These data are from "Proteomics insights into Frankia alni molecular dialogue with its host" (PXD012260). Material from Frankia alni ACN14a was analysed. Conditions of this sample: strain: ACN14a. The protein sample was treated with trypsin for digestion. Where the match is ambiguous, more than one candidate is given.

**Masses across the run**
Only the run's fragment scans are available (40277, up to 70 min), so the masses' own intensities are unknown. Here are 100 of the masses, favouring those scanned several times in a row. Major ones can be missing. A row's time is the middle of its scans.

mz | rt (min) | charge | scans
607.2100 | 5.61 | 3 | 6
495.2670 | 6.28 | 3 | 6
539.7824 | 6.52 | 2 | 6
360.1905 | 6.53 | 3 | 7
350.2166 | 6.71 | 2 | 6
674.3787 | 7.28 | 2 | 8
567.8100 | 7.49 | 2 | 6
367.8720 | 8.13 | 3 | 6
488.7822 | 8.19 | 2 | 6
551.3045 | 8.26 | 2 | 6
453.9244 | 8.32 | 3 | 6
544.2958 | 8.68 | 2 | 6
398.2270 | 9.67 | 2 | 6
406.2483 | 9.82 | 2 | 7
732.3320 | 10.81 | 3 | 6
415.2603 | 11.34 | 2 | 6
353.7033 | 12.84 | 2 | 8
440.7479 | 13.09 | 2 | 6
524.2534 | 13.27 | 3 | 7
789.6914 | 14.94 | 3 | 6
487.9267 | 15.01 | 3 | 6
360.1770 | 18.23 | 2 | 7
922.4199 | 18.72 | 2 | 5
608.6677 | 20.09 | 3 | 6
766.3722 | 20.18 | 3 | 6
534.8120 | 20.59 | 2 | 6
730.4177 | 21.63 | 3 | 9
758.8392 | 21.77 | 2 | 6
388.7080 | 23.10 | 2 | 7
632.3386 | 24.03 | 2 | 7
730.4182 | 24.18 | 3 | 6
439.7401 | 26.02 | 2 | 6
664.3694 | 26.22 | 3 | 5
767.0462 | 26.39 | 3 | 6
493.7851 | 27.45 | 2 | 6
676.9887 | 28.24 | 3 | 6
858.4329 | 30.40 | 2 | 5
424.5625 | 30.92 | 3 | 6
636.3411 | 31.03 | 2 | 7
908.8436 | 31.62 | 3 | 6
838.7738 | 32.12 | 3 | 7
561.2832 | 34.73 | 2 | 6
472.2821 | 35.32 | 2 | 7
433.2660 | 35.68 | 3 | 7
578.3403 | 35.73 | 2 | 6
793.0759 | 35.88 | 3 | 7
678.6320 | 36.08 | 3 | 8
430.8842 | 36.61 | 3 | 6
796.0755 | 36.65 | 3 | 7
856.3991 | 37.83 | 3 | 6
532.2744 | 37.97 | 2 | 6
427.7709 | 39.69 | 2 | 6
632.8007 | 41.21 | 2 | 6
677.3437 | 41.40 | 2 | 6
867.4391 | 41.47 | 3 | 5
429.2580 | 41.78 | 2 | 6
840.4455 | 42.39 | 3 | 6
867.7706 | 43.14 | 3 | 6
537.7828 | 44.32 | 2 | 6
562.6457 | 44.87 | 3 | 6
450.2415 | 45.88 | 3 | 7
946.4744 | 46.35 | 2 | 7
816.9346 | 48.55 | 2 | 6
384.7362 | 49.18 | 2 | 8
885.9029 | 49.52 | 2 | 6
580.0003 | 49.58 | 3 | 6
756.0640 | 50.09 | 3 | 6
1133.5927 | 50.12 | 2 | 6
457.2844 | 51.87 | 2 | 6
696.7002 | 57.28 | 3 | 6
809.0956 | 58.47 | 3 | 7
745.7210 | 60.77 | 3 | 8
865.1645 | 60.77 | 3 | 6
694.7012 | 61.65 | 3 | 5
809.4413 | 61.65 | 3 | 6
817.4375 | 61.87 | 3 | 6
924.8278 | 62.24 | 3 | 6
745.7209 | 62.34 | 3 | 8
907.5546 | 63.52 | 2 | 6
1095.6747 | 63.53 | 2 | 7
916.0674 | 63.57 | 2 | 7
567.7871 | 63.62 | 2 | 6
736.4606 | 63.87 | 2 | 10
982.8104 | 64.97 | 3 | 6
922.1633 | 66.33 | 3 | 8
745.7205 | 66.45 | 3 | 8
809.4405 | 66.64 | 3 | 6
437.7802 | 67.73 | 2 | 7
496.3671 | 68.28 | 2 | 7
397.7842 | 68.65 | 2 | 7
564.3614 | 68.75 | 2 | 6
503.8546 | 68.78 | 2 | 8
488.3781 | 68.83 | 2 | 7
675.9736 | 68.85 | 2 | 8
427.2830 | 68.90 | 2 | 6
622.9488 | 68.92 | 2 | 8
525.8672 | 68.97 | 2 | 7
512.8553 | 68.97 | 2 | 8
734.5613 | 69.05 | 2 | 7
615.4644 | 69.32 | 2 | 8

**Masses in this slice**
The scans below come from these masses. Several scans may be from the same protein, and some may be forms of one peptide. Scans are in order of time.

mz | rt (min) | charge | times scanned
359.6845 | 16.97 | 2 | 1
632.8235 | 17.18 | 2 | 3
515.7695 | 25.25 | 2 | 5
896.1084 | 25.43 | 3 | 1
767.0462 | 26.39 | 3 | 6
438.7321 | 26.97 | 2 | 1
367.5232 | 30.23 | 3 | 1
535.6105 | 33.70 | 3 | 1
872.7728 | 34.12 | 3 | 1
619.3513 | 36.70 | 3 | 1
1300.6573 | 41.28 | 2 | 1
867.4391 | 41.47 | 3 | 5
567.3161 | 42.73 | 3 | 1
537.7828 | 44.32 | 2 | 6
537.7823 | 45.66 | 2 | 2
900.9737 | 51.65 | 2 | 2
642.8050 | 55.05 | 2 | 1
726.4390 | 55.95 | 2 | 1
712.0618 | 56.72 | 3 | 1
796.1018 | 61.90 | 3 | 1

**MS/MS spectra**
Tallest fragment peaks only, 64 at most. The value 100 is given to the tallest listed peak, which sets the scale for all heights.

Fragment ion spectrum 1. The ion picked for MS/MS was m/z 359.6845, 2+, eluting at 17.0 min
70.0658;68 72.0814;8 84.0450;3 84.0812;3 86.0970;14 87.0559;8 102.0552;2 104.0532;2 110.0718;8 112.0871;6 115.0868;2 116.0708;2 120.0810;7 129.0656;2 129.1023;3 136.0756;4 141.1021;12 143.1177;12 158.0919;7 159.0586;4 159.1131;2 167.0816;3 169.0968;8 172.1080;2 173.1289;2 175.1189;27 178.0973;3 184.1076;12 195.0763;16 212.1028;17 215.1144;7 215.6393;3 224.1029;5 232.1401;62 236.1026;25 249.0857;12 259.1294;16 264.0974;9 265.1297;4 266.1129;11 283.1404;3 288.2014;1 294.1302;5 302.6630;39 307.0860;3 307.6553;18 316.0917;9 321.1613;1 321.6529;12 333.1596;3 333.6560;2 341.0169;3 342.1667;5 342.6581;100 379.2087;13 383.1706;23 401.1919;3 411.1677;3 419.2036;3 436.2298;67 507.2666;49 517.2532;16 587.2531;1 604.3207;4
Fragment annotation:
y1 175.1189
y2 232.1401
y3 379.2087
y4 436.2298
y5 507.2666
y6 604.3207
y6(2+) 302.6630
b2 212.1028
b3 283.1404
y1-NH3 158.0919
y2-NH3 215.1144
y4-NH3 419.2036
b2-NH3 195.0763
b3-H2O 265.1297
b3-NH3 266.1129
a1 87.0559
a2 184.1076
AG internal 129.0656
PA-CO internal 141.1021
PA internal 169.0968
P immonium 70.0658
R-NH3 immonium 112.0871
F immonium 120.0810
Matches:
* NPAGFGR (prob. 99%)

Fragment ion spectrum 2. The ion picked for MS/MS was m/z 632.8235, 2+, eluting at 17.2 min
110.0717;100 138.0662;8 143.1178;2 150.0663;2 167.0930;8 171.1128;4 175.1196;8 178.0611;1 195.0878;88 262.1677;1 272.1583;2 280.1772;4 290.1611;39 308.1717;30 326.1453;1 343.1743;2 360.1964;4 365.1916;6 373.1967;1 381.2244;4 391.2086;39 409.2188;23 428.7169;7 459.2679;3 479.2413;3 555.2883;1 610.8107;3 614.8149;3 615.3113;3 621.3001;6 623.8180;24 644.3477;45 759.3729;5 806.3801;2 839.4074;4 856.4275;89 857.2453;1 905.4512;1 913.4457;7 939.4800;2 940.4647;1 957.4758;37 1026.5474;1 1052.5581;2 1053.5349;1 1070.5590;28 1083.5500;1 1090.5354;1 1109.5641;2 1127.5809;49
Fragment annotation:
y1 175.1196
y3 360.1964
y4 459.2679
y6 644.3477
y7 759.3729
y8 856.4275
y8(2+) 428.7169
y9 957.4758
y9(2+) 479.2413
y10 1070.5590
y11 1127.5809
b2 195.0878
b3 308.1717
b4 409.2188
b6 621.3001
b8 806.3801
b9 905.4512
b11 1090.5354
y3-NH3 343.1743
y8-NH3 839.4074
y10-H2O 1052.5581
y10-NH3 1053.5349
y11-H2O 1109.5641
y11-H2O(2+) 555.2883
b3-H2O 290.1611
b4-H2O 391.2086
a2 167.0930
a3 280.1772
a4 381.2244
p-H2O(2+) 623.8180
GL-CO internal 143.1178
GL internal 171.1128
GLT internal 272.1583
H immonium 110.0717
Matches:
* HGLTPDGQVGQR (prob. 99%)

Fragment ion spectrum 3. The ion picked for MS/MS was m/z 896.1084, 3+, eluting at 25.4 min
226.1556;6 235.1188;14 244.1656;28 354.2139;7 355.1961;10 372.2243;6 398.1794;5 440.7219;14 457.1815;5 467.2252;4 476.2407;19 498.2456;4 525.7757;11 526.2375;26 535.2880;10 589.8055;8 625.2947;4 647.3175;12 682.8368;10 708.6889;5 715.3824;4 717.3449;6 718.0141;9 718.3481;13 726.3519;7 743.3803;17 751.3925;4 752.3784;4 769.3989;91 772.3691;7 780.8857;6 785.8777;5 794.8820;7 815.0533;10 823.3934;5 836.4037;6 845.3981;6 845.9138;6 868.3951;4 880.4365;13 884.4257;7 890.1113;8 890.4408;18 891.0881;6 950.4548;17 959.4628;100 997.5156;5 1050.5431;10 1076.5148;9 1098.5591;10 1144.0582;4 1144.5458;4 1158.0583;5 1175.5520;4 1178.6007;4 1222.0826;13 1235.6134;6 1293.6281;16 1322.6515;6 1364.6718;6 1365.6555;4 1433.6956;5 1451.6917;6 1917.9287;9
Fragment annotation:
y2 244.1656
y3 372.2243
y4 535.2880
y6 769.3989
y7 884.4257
y8 997.5156
y9 1098.5591
y10 1235.6134
y11 1322.6515
b8 743.3803
b9 880.4365
b9(2+) 440.7219
b10(2+) 476.2407
b11 1050.5431
b11(2+) 525.7757
b12 1178.6007
b12(2+) 589.8055
b13 1293.6281
b13(2+) 647.3175
b14 1364.6718
b14(2+) 682.8368
b15 1451.6917
b15(2+) 726.3519
b16(2+) 794.8820
b17(2+) 845.3981
b19 1917.9287
b19(2+) 959.4628
b21(2+) 1076.5148
b22(2+) 1158.0583
b23(2+) 1222.0826
y2-H2O 226.1556
y3-H2O 354.2139
y3-NH3 355.1961
y6-NH3 752.3784
b15-H2O 1433.6956
b15-H2O(2+) 717.3449
b16-H2O(2+) 785.8777
b17-H2O(2+) 836.4037
b19-H2O(2+) 950.4548
a8 715.3824
p-H2O(3+) 890.1113
PH internal 235.1188
PHY internal 398.1794
HTLD internal 467.2252
PHYQ internal 526.2375
p-H2O(3+) isotope 890.4408
Matches:
* SGSRGQAVHAVQDASHTLDPHYQPK (prob. 99%)

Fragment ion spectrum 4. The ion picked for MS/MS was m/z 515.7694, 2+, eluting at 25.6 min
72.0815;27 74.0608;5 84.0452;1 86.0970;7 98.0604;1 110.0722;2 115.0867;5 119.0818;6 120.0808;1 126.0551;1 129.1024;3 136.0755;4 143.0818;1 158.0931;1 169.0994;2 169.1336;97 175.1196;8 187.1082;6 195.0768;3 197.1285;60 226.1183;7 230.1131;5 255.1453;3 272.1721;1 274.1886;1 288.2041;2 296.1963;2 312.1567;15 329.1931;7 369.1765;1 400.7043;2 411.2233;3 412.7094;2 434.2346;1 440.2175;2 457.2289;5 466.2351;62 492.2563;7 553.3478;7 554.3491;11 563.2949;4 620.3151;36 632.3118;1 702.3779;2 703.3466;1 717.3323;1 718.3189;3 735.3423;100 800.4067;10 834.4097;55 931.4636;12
Fragment annotation:
y1 175.1196
y2 272.1721
y3 329.1931
y4 492.2563
y5 563.2949
y6 620.3151
y7 735.3423
y8 834.4097
y9 931.4636
y9(2+) 466.2351
b2 197.1285
b3 296.1963
b4 411.2233
y1-NH3 158.0931
y2-NH3 255.1453
y7-H2O 717.3323
y7-NH3 718.3189
y9-H2O(2+) 457.2289
a2 169.1336
PVD internal 312.1567
PVDG internal 369.1765
PVDGA internal 440.2175
V immonium 72.0815
Y immonium 136.0755
Matches:
* VPVDGAYGPR (prob. 99%)

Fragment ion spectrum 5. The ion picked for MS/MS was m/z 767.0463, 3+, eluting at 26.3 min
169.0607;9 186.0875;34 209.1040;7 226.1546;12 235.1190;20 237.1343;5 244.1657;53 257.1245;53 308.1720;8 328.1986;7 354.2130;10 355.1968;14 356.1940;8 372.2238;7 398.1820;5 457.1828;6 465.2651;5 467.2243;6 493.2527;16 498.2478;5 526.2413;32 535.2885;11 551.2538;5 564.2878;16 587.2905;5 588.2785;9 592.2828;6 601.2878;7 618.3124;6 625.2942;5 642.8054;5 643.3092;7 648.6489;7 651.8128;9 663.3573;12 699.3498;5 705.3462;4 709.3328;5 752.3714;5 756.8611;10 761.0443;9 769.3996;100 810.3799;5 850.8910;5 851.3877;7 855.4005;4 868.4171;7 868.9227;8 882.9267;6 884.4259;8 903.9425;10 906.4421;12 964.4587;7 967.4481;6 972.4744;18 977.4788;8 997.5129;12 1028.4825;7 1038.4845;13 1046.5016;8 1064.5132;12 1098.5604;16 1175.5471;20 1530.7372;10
Against scan 3, the neutral mass is about 387.19 Da lighter. Recurring here: scan 3's y2, y3, y4, y6, y7, y8 and y9. Shifted by that mass: that scan's b8 to 356.1940 (b4 here), b9 to 493.2527 (b5 here), b11 to 663.3573 (b7 here), b13 to 906.4421 (b9 here), b14 to 977.4788 (b10 here).
Fragment annotation:
y2 244.1657
y3 372.2238
y4 535.2885
y6 769.3996
y7 884.4259
y8 997.5129
y9 1098.5604
y10(2+) 618.3124
y15(2+) 868.4171
y16(2+) 903.9425
y17(2+) 972.4744
b2 186.0875
b3 257.1245
b4 356.1940
b5 493.2527
b6 564.2878
b7 663.3573
b9 906.4421
b10 977.4788
b11 1064.5132
b12(2+) 601.2878
b13(2+) 651.8128
b15 1530.7372
b17(2+) 882.9267
b18(2+) 964.4587
b19(2+) 1028.4825
y2-H2O 226.1546
y3-H2O 354.2130
y3-NH3 355.1968
y6-NH3 752.3714
y14-NH3(2+) 810.3799
b2-NH3 169.0607
b11-H2O 1046.5016
b12-H2O(2+) 592.2828
b13-H2O(2+) 642.8054
b14-H2O(2+) 699.3498
b15-H2O(2+) 756.8611
a4 328.1986
p-H2O(3+) 761.0443
HA internal 209.1040
PH internal 235.1190
VH internal 237.1343
AVH internal 308.1720
PHY internal 398.1820
HTLD internal 467.2243
PHYQ internal 526.2413
b13-H2O(2+) isotope 643.3092
y15(2+) isotope 868.9227
Matches:
* GQAVHAVQDASHTLDPHYQPK (prob. 99%)

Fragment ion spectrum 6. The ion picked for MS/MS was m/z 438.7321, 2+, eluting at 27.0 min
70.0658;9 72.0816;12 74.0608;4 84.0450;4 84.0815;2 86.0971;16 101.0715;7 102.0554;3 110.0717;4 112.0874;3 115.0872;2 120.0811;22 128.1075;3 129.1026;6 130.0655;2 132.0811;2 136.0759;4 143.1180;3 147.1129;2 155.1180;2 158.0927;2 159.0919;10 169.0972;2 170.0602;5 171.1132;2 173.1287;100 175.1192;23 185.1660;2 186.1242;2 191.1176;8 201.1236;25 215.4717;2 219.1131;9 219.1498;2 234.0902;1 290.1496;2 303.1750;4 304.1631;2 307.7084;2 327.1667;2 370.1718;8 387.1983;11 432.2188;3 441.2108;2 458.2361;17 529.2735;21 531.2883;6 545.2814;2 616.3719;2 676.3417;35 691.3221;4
Fragment annotation:
y1 175.1192
y2 290.1496
y3 387.1983
y4 458.2361
y5 529.2735
y6 676.3417
b2 201.1236
y1-NH3 158.0927
y3-NH3 370.1718
y4-NH3 441.2108
a1 74.0608
a2 173.1287
AP internal 169.0972
FA-CO internal 191.1176
FA internal 219.1131
P immonium 70.0658
V immonium 72.0816
R-NH3 immonium 112.0874
F immonium 120.0811
Matches:
* TVFAAPDR (prob. 99%)

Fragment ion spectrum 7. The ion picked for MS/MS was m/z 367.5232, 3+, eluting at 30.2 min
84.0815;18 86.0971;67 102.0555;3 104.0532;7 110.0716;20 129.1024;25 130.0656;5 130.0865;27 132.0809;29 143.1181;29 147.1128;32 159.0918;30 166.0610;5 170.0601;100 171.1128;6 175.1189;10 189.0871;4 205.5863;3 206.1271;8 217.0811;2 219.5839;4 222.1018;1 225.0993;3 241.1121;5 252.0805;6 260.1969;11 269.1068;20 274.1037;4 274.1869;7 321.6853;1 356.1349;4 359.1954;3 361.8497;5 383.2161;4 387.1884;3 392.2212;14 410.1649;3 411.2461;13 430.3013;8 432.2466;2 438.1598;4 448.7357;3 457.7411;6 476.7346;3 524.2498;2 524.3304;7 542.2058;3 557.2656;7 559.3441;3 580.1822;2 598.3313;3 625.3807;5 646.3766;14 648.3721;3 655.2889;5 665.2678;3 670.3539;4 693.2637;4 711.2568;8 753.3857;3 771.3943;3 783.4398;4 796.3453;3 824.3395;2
Fragment annotation:
y1 147.1128
y2 260.1969
y4 430.3013
y5 559.3441
y6 646.3766
y7 783.4398
y7(2+) 392.2212
y8(2+) 457.7411
y1-H2O 129.1024
y1-NH3 130.0865
y7-H2O(2+) 383.2161
y8-H2O(2+) 448.7357
p-NH3(3+) 361.8497
SEG internal 274.1037
SEGL internal 387.1884
K-NH3 immonium 84.0815
L/I immonium 86.0971
E immonium 102.0555
M immonium 104.0532
H immonium 110.0716
W immonium 159.0918
Matches:
* WMHSEGLIK (prob. 99%)

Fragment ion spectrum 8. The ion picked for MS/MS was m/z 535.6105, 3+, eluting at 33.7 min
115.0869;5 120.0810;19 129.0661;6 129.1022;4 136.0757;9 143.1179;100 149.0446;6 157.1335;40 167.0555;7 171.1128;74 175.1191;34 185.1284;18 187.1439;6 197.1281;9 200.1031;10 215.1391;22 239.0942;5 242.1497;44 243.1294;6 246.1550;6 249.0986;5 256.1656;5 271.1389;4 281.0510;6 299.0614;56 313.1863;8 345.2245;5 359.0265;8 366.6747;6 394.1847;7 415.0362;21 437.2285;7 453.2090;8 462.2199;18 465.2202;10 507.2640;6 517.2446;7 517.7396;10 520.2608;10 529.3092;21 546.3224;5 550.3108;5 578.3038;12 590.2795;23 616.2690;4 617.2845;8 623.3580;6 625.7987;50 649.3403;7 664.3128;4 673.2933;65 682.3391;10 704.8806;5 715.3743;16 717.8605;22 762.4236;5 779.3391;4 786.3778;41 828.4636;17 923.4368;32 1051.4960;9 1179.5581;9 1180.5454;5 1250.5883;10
Fragment annotation:
y1 175.1191
y3 453.2090
y4 616.2690
y5 673.2933
y6 786.3778
y7 923.4368
y7(2+) 462.2199
y8 1051.4960
y10 1179.5581
y10(2+) 590.2795
y11 1250.5883
y11(2+) 625.7987
y12(2+) 682.3391
y13(2+) 717.8605
b2 171.1128
b3 242.1497
y8-H2O(2+) 517.2446
y8-NH3(2+) 517.7396
y11-NH3(2+) 617.2845
b13-H2O(2+) 649.3403
a2 143.1179
AG internal 129.0661
AI-CO internal 157.1335
AI internal 185.1284
AQ internal 200.1031
AIA internal 256.1656
AIAG internal 313.1863
GAQH internal 394.1847
Y immonium 136.0757
Matches:
* AVAIAGAQHIGYYDR (prob. 99%)

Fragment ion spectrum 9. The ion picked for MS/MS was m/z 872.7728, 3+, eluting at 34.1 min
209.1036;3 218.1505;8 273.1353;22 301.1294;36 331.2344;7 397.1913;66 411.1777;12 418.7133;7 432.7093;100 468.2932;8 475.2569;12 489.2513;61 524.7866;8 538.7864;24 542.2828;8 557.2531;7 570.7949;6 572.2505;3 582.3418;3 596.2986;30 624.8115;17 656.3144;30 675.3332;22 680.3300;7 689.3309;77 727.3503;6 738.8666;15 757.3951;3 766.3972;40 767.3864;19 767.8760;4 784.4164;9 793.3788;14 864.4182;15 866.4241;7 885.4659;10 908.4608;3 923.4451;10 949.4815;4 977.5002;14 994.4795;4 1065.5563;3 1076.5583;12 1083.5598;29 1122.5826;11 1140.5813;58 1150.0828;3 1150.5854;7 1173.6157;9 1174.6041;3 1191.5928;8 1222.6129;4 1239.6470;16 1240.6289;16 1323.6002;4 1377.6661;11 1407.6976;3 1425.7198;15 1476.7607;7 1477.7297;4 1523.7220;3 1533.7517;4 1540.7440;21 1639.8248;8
Fragment annotation:
y2 218.1505
y3 331.2344
y4 468.2932
y5 582.3418
y6 784.4164
y7 885.4659
y9 1083.5598
y9(2+) 542.2828
y10 1140.5813
y10(2+) 570.7949
y11 1239.6470
y13 1425.7198
y14 1540.7440
y15 1639.8248
b2 301.1294
b5 557.2531
b6 656.3144
b7 793.3788
b7(2+) 397.1913
b8 864.4182
b8(2+) 432.7093
b9 977.5002
b9(2+) 489.2513
b10 1076.5583
b10(2+) 538.7864
b11 1191.5928
b11(2+) 596.2986
b12(2+) 624.8115
b13 1377.6661
b13(2+) 689.3309
b14(2+) 738.8666
b15 1533.7517
b15(2+) 767.3864
b17(2+) 866.4241
y9-H2O 1065.5563
y10-H2O 1122.5826
y11-NH3 1222.6129
y13-H2O 1407.6976
y14-NH3 1523.7220
y22-NH3(2+) 1150.0828
b3-H2O 411.1777
b13-H2O(2+) 680.3300
a2 273.1353
HA internal 209.1036
y22-NH3(2+) isotope 1150.5854
Matches:
* HYQGAVHALVDGEVGPTTW(ox)NHLAK (prob. 90%)

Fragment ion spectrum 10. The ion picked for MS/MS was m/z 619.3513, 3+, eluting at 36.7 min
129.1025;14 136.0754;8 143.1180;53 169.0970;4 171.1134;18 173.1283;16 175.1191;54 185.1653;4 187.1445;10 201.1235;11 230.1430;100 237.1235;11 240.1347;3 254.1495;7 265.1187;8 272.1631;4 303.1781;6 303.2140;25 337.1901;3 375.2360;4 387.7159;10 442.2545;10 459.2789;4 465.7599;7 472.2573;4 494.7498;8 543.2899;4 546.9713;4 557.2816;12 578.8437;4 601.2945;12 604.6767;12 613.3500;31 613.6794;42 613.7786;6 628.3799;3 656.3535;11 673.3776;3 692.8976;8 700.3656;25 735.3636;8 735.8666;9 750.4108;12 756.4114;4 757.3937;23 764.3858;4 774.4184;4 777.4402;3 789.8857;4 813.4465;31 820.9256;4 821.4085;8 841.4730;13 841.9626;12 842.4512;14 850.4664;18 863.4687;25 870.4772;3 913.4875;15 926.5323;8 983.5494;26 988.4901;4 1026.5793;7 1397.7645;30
Fragment annotation:
y1 175.1191
y3 459.2789
y3(2+) 230.1430
y5 673.3776
y5(2+) 337.1901
y6 774.4184
y6(2+) 387.7159
y8(2+) 465.7599
y10(2+) 578.8437
y11(2+) 628.3799
y12(2+) 692.8976
y13(2+) 750.4108
b2 201.1235
b4 472.2573
b5 601.2945
b6 700.3656
b7 813.4465
b8 926.5323
b9 983.5494
b13 1397.7645
b15(2+) 841.4730
y3-NH3 442.2545
y4-NH3 557.2816
y5-NH3 656.3535
y6-H2O 756.4114
y6-NH3 757.3937
y8-NH3 913.4875
y9-NH3 1026.5793
y15-NH3(2+) 863.4687
a2 173.1283
p-H2O(3+) 613.3500
p-NH3(3+) 613.6794
LG-CO internal 143.1180
LG internal 171.1134
Matches:
* ISRDEVLLGVTVDQRR (prob. 99%)

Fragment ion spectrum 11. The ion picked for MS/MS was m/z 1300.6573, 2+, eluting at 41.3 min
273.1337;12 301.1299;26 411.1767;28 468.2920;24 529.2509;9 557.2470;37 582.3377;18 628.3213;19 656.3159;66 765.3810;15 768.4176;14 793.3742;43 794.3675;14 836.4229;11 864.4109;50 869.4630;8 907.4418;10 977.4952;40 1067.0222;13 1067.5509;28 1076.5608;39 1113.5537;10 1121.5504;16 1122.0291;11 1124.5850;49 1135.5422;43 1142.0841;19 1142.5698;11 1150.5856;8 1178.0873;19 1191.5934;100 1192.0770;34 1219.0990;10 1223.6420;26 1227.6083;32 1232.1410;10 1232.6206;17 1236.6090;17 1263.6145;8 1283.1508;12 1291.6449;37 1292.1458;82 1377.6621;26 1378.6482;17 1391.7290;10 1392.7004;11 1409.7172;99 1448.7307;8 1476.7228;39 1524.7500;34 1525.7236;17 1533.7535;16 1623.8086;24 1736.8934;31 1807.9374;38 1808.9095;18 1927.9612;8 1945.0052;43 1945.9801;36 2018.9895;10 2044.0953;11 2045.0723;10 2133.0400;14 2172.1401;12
Compared with scan 9, this peptide measures about 16.00 Da lighter. The peaks in common include that scan's b8, b9, b10, b11, b13, b15, y4 and y5. Shifted by that mass: scan 9's y6 to 768.4176, y7 to 869.4630, y9 to 1067.5509, y10 to 1124.5850, y11 to 1223.6420.
Fragment annotation:
y4 468.2920
y5 582.3377
y6 768.4176
y7 869.4630
y9 1067.5509
y10 1124.5850
y11 1223.6420
y13 1409.7172
y14 1524.7500
y15 1623.8086
y16 1736.8934
y17 1807.9374
y18 1945.0052
y19 2044.0953
y21 2172.1401
y22(2+) 1150.5856
y23(2+) 1232.1410
b2 301.1299
b5 557.2470
b6 656.3159
b7 793.3742
b8 864.4109
b9 977.4952
b10 1076.5608
b11 1191.5934
b13 1377.6621
b14 1476.7228
b15 1533.7535
b19 2018.9895
b20 2133.0400
b20(2+) 1067.0222
b21(2+) 1135.5422
b22(2+) 1192.0770
b23(2+) 1227.6083
y13-H2O 1391.7290
y13-NH3 1392.7004
y18-NH3 1927.9612
y22-NH3(2+) 1142.0841
b3-H2O 411.1767
b23-NH3(2+) 1219.0990
a2 273.1337
a5 529.2509
a6 628.3213
a7 765.3810
a8 836.4229
a14 1448.7307
p-H2O(2+) 1291.6449
p-NH3(2+) 1292.1458
Matches:
* HYQGAVHALVDGEVGPTTWNHLAK (prob. 99%)

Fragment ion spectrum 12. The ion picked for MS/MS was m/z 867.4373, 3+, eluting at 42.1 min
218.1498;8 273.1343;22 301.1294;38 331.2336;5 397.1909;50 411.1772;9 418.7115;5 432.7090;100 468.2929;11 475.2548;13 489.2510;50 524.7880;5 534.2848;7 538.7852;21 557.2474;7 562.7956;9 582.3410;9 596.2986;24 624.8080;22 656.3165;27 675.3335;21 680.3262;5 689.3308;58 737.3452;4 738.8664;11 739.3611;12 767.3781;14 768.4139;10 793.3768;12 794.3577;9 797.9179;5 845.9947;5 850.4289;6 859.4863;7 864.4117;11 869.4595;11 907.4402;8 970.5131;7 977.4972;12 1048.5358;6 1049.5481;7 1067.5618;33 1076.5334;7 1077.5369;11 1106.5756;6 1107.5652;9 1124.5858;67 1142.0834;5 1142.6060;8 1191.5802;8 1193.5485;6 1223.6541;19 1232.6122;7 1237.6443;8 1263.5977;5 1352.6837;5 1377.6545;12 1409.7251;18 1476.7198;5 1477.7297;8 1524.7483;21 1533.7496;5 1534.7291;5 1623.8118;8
Same neutral mass as scan 11, in a different charge state. The peaks in common include that scan's y6, y7, y9, y10, y11, y13, y14 and y15.
Fragment annotation:
y2 218.1498
y3 331.2336
y4 468.2929
y5 582.3410
y6 768.4139
y7 869.4595
y8 970.5131
y9 1067.5618
y9(2+) 534.2848
y10 1124.5858
y10(2+) 562.7956
y11 1223.6541
y12 1352.6837
y13 1409.7251
y14 1524.7483
y15 1623.8118
b2 301.1294
b5 557.2474
b6 656.3165
b7 793.3768
b7(2+) 397.1909
b8 864.4117
b8(2+) 432.7090
b9 977.4972
b9(2+) 489.2510
b10(2+) 538.7852
b11 1191.5802
b11(2+) 596.2986
b12(2+) 624.8080
b13 1377.6545
b13(2+) 689.3308
b14 1476.7198
b14(2+) 738.8664
b15 1533.7496
b15(2+) 767.3781
y9-H2O 1049.5481
y10-H2O 1106.5756
y10-NH3 1107.5652
y22-NH3(2+) 1142.0834
b3-H2O 411.1772
b13-H2O(2+) 680.3262
a2 273.1343
b14 isotope 1477.7297
Matches:
* HYQGAVHALVDGEVGPTTWNHLAK (prob. 99%)

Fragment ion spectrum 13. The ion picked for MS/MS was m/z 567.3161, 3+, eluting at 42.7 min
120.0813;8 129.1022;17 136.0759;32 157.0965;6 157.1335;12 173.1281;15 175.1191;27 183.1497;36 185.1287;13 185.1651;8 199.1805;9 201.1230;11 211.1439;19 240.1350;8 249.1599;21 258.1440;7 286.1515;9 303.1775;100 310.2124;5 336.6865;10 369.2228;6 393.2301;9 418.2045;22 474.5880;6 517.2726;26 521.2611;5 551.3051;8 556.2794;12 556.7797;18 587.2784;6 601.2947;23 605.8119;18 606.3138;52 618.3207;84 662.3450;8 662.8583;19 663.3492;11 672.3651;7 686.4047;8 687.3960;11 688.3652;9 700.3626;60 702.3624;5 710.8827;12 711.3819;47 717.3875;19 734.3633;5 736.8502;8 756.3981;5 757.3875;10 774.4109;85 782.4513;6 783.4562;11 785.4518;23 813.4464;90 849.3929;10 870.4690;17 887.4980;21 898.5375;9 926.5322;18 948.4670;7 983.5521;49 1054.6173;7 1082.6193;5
Compared with scan 10, the neutral mass is about 156.11 Da lighter. Recurring here: scan 10's b2, b5, b6, b7, b8, b9 and y1. Moved by the same mass, divided by the ion's charge: scan 10's y3 to 303.1775 (y2 here), y5 to 517.2726 (y4 here), y6 to 618.3207 (y5 here), y13(2+) to 672.3651 (y12(2+) here).
Fragment annotation:
y1 175.1191
y2 303.1775
y3 418.2045
y4 517.2726
y5 618.3207
y6 717.3875
y7 774.4109
y8 887.4980
y12(2+) 672.3651
b2 201.1230
b5 601.2947
b6 700.3626
b7 813.4464
b8 926.5322
b9 983.5521
b10 1082.6193
y2-NH3 286.1515
y7-H2O 756.3981
y7-NH3 757.3875
y8-NH3 870.4690
a2 173.1281
a7 785.4518
a8 898.5375
GV-CO internal 129.1022
GV internal 157.0965
GVT-H2O internal 240.1350
GVT internal 258.1440
Matches:
* ISRDEVLLGVTVDQR (prob. 99%)

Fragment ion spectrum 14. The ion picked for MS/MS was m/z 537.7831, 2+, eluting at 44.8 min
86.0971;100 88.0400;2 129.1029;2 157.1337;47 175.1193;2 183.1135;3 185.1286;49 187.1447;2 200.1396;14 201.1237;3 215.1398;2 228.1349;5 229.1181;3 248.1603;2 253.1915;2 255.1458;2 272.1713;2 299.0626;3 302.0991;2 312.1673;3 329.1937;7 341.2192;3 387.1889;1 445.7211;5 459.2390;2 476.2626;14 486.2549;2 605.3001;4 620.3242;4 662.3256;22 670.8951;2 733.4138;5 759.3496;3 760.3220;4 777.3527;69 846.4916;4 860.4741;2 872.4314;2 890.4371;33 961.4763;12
Fragment annotation:
y1 175.1193
y2 272.1713
y3 329.1937
y4 476.2626
y5 605.3001
y6 662.3256
y7 777.3527
y8 890.4371
y8(2+) 445.7211
y9 961.4763
b2 185.1286
y2-NH3 255.1458
y3-NH3 312.1673
y4-NH3 459.2390
y7-H2O 759.3496
y7-NH3 760.3220
y8-H2O 872.4314
a2 157.1337
LD-CO internal 201.1237
LD internal 229.1181
DGE internal 302.0991
L/I immonium 86.0971
D immonium 88.0400
Matches:
* LALDGEFGPR (prob. 99%)

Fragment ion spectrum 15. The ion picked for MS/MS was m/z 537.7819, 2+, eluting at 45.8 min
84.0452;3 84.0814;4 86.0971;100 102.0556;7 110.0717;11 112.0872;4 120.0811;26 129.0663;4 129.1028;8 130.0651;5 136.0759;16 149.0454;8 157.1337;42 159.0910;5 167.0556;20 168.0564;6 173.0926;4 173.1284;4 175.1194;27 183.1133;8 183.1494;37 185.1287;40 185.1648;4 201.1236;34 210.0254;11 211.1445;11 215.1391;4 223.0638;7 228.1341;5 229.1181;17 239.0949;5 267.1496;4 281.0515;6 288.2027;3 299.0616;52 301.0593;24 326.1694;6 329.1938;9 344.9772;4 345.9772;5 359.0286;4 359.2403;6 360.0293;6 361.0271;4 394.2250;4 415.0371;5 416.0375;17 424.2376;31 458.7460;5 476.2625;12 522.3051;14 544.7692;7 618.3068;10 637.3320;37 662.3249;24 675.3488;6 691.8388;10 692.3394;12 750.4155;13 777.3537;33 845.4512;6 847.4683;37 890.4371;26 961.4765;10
The same precursor as scan 14. Shared peaks include that scan's b2, y1, y3, y4, y6, y7, y8 and y9.
Fragment annotation:
y1 175.1194
y3 329.1938
y4 476.2625
y6 662.3249
y7 777.3537
y8 890.4371
y9 961.4765
b2 185.1287
a2 157.1337
E-H2O immonium 84.0452
L/I immonium 86.0971
E immonium 102.0556
R-NH3 immonium 112.0872
F immonium 120.0811
Matches:
* LALDGEFGPR (prob. 99%)

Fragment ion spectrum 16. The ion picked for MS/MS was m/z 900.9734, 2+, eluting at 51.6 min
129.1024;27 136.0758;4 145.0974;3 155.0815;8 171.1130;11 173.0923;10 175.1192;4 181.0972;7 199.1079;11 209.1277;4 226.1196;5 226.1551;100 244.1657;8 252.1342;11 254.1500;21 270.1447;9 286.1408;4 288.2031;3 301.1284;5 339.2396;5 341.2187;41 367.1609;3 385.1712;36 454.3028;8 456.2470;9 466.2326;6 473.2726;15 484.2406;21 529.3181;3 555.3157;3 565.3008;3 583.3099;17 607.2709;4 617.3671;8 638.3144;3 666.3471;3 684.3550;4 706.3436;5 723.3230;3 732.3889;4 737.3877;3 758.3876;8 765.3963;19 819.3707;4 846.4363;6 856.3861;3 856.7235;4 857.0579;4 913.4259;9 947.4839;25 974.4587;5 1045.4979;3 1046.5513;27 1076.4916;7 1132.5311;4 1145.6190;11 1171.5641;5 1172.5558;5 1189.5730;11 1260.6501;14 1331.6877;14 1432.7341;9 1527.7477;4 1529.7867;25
Fragment annotation:
y2 244.1657
y3 341.2187
y4 454.3028
y5 617.3671
y6 732.3889
y7 846.4363
y8 947.4839
y9 1046.5513
y10 1145.6190
y11 1260.6501
y12 1331.6877
y12(2+) 666.3471
y13 1432.7341
y14 1529.7867
y14(2+) 765.3963
b2 173.0923
y2-H2O 226.1551
b2-H2O 155.0815
b3-H2O 254.1500
b7-H2O 638.3144
b8-H2O 737.3877
a2 145.0974
PTA-H2O internal 252.1342
PTA internal 270.1447
ADV internal 286.1408
LPK internal 339.2396
PTAD internal 385.1712
PTADV internal 484.2406
PTADVV internal 583.3099
Y immonium 136.0758
Matches:
* ATVPTADVVTNDYLPKP (prob. 99%)

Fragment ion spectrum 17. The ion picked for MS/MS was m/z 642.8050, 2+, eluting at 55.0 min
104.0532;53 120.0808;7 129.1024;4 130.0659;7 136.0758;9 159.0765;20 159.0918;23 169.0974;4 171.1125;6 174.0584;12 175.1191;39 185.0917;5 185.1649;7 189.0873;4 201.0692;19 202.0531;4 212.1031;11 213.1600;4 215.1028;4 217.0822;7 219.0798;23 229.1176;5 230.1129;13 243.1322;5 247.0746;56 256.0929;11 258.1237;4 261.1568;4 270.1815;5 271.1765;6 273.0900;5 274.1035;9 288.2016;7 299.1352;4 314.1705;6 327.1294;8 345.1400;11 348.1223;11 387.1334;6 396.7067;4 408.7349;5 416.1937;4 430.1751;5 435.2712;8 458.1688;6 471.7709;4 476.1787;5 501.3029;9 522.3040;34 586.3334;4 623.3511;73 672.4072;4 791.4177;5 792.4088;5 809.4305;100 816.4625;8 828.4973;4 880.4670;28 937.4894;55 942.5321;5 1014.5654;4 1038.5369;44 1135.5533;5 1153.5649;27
Fragment annotation:
y1 175.1191
y2 288.2016
y3 435.2712
y4 522.3040
y5 623.3511
y6 809.4305
y7 880.4670
y8 937.4894
y9 1038.5369
y10 1153.5649
b2 247.0746
b3 348.1223
b5 476.1787
y2-NH3 271.1765
y6-H2O 791.4177
y6-NH3 792.4088
y6-NH3(2+) 396.7067
y10-H2O 1135.5533
b4-H2O 387.1334
b5-H2O 458.1688
a2 219.0798
TG internal 159.0765
TS internal 189.0873
TGA-H2O internal 212.1031
DT internal 217.0822
TGA internal 230.1129
DTG-H2O internal 256.0929
AW internal 258.1237
DTG internal 274.1035
DTGA internal 345.1400
TGAW internal 416.1937
M immonium 104.0532
F immonium 120.0808
W immonium 159.0918
Matches:
* MDTGAWTSFIR (prob. 99%)

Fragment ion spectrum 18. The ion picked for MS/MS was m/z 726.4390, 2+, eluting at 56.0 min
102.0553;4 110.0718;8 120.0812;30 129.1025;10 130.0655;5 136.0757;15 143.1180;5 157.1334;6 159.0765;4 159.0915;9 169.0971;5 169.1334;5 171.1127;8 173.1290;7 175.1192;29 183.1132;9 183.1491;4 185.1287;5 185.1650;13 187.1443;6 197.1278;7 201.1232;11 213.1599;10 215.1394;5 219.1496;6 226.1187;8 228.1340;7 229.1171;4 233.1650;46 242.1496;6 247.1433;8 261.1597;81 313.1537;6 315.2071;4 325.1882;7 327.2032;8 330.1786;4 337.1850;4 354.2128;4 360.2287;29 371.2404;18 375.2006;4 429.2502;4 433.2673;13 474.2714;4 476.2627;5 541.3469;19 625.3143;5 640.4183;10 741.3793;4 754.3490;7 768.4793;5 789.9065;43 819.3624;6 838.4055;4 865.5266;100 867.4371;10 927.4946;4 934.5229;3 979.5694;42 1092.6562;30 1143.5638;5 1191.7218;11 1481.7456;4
Fragment annotation:
y1 175.1192
y3 371.2404
y5 541.3469
y6 640.4183
y7 768.4793
y8 865.5266
y8(2+) 433.2673
y9 979.5694
y10 1092.6562
y11 1191.7218
b2 261.1597
b3 360.2287
y3-NH3 354.2128
a2 233.1650
GL-CO internal 143.1180
PV-CO internal 169.1334
GL internal 171.1127
VL-CO internal 185.1650
PV internal 197.1278
VL internal 213.1599
FV-CO internal 219.1496
PQ internal 226.1187
LN internal 228.1340
FV internal 247.1433
LNP internal 325.1882
VLN internal 327.2032
FVLN internal 474.2714
F immonium 120.0812
Matches:
* LFVLNPQVGLPVR (prob. 99%)

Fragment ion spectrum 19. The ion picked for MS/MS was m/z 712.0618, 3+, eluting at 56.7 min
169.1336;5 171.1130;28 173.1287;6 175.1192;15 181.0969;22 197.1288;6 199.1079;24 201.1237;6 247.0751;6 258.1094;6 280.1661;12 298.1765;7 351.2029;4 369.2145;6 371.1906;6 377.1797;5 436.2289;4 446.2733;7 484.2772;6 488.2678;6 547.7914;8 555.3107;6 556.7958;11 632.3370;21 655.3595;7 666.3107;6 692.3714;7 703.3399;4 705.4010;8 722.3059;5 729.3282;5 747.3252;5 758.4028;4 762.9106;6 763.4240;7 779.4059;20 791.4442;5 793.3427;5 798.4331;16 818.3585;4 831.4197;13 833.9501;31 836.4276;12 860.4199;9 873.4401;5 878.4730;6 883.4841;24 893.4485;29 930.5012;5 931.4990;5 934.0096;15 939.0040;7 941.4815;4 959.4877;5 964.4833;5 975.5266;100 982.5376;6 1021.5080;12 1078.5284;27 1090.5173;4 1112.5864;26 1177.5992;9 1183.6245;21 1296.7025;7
Fragment annotation:
y1 175.1192
y3 436.2289
y6 779.4059
y7 878.4730
y8 975.5266
y8(2+) 488.2678
y9 1112.5864
y9(2+) 556.7958
y10 1183.6245
y11 1296.7025
y12(2+) 705.4010
y13(2+) 762.9106
y14(2+) 798.4331
y15(2+) 833.9501
y16(2+) 883.4841
y17(2+) 934.0096
y18(2+) 982.5376
y18(3+) 655.3595
b2 171.1130
b4 369.2145
y9-H2O(2+) 547.7914
b4-H2O 351.2029
PV-CO internal 169.1336
TV-CO internal 173.1287
PT-H2O internal 181.0969
PV internal 197.1288
PT internal 199.1079
TV internal 201.1237
AAD internal 258.1094
PTV-H2O internal 280.1661
PTV internal 298.1765
AADL internal 371.1906
Matches:
* GLPTVAADLLAHPVLTENFR (prob. 99%)

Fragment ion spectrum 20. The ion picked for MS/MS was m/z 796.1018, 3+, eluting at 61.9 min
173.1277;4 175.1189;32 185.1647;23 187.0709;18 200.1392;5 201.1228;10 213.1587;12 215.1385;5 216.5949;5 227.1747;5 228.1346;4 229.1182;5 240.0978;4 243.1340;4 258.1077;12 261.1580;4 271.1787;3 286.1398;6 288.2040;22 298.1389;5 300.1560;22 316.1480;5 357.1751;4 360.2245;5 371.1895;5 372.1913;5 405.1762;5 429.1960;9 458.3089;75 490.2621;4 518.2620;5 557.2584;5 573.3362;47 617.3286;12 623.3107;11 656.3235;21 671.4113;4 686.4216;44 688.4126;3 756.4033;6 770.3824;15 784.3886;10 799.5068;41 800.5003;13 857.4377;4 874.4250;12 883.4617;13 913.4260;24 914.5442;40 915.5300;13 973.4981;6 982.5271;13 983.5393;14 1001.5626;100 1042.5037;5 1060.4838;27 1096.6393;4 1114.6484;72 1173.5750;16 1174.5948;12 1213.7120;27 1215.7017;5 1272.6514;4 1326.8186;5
Fragment annotation:
y1 175.1189
y2 288.2040
y4 458.3089
y5 573.3362
y6 686.4216
y7 799.5068
y8 914.5442
y9 1001.5626
y10 1114.6484
y11 1213.7120
y12 1326.8186
y17(2+) 915.5300
b2 187.0709
b3 300.1560
b4 429.1960
b5 557.2584
b6 656.3235
b8 784.3886
b9 913.4260
b10 1060.4838
b11 1173.5750
b12 1272.6514
y2-NH3 271.1787
y9-H2O 983.5393
y10-H2O 1096.6393
LS-CO internal 173.1277
LV-CO internal 185.1647
QV-CO internal 200.1392
LS internal 201.1228
LV internal 213.1587
IE-CO internal 215.1385
LL internal 227.1747
QV internal 228.1346
DL internal 229.1182
EQ-H2O internal 240.0978
IE internal 243.1340
EQ internal 258.1077
FL internal 261.1580
LDG internal 286.1398
LSD-H2O internal 298.1389
LSD internal 316.1480
EQV internal 357.1751
GAEF internal 405.1762
Matches:
* DAIEQVGAEFLVLSDLLDGLLR (prob. 99%)

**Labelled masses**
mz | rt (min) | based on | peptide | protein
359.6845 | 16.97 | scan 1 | NPAGFGR | ABC transporter, substrate-binding protein (Q0RQG3)
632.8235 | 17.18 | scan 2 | HGLTPDGQVGQR | N-acetylmuramoyl-L-alanine amidase (Cell wall hydrolase) (Autolysin) (Q0RM14)
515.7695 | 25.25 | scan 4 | VPVDGAYGPR | N-acetylmuramoyl-L-alanine amidase (Cell wall hydrolase) (Autolysin) (Q0RM14)
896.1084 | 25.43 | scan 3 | SGSRGQAVHAVQDASHTLDPHYQPK | N-acetylmuramoyl-L-alanine amidase (Cell wall hydrolase) (Autolysin) (Q0RM14)
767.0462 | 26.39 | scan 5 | GQAVHAVQDASHTLDPHYQPK | N-acetylmuramoyl-L-alanine amidase (Cell wall hydrolase) (Autolysin) (Q0RM14)
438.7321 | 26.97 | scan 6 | TVFAAPDR | Uncharacterized protein (Q0RNB7)
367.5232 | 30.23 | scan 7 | WMHSEGLIK | ABC transporter, substrate-binding protein (Q0RQG3)
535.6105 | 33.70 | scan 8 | AVAIAGAQHIGYYDR | Uncharacterized protein (Q0RNB7)
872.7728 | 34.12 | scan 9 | HYQGAVHALVDGEVGPTTW(ox)NHLAK | N-acetylmuramoyl-L-alanine amidase (Cell wall hydrolase) (Autolysin) (Q0RM14)
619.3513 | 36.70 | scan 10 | ISRDEVLLGVTVDQRR | Uncharacterized protein (Q0RNB7)
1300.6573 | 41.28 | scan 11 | HYQGAVHALVDGEVGPTTWNHLAK | N-acetylmuramoyl-L-alanine amidase (Cell wall hydrolase) (Autolysin) (Q0RM14)
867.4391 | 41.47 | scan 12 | HYQGAVHALVDGEVGPTTWNHLAK | N-acetylmuramoyl-L-alanine amidase (Cell wall hydrolase) (Autolysin) (Q0RM14)
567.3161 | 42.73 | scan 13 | ISRDEVLLGVTVDQR | Uncharacterized protein (Q0RNB7)
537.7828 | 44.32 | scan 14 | LALDGEFGPR | N-acetylmuramoyl-L-alanine amidase (Cell wall hydrolase) (Autolysin) (Q0RM14)
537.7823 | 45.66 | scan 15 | LALDGEFGPR | N-acetylmuramoyl-L-alanine amidase (Cell wall hydrolase) (Autolysin) (Q0RM14)
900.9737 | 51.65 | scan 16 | ATVPTADVVTNDYLPKP | ABC transporter, substrate-binding protein (Q0RQG3)
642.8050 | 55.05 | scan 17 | MDTGAWTSFIR | ABC transporter, substrate-binding protein (Q0RQG3)
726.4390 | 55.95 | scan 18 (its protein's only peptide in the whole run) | LFVLNPQVGLPVR | Acetyl-CoA hydrolase (Q0RK43) (rests on one peptide)
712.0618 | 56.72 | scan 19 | GLPTVAADLLAHPVLTENFR | Uncharacterized protein (Q0RNB7)
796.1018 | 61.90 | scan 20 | DAIEQVGAEFLVLSDLLDGLLR | Uncharacterized protein (Q0RNB7)

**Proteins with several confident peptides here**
- Scans 1, 7, 16 and 17: 4 peptides of ABC transporter, substrate-binding protein (FRAAL1556, Q0RQG3). These scans cover residues 284-327 of its 327 residues.
- Scans 2, 3, 4, 5, 9, 11, 12, 14 and 15: 6 peptides of N-acetylmuramoyl-L-alanine amidase (Cell wall hydrolase) (Autolysin) (FRAAL2794, Q0RM14). These scans cover residues 12-21, 33-44, 55-89 and 96-119 of its 124 residues.
- Scans 6, 8, 10, 13, 19 and 20: 6 peptides of Uncharacterized protein (FRAAL2323, Q0RNB7). These scans cover residues 33-67, 108-115, 306-327 and 351-366 of its 387 residues.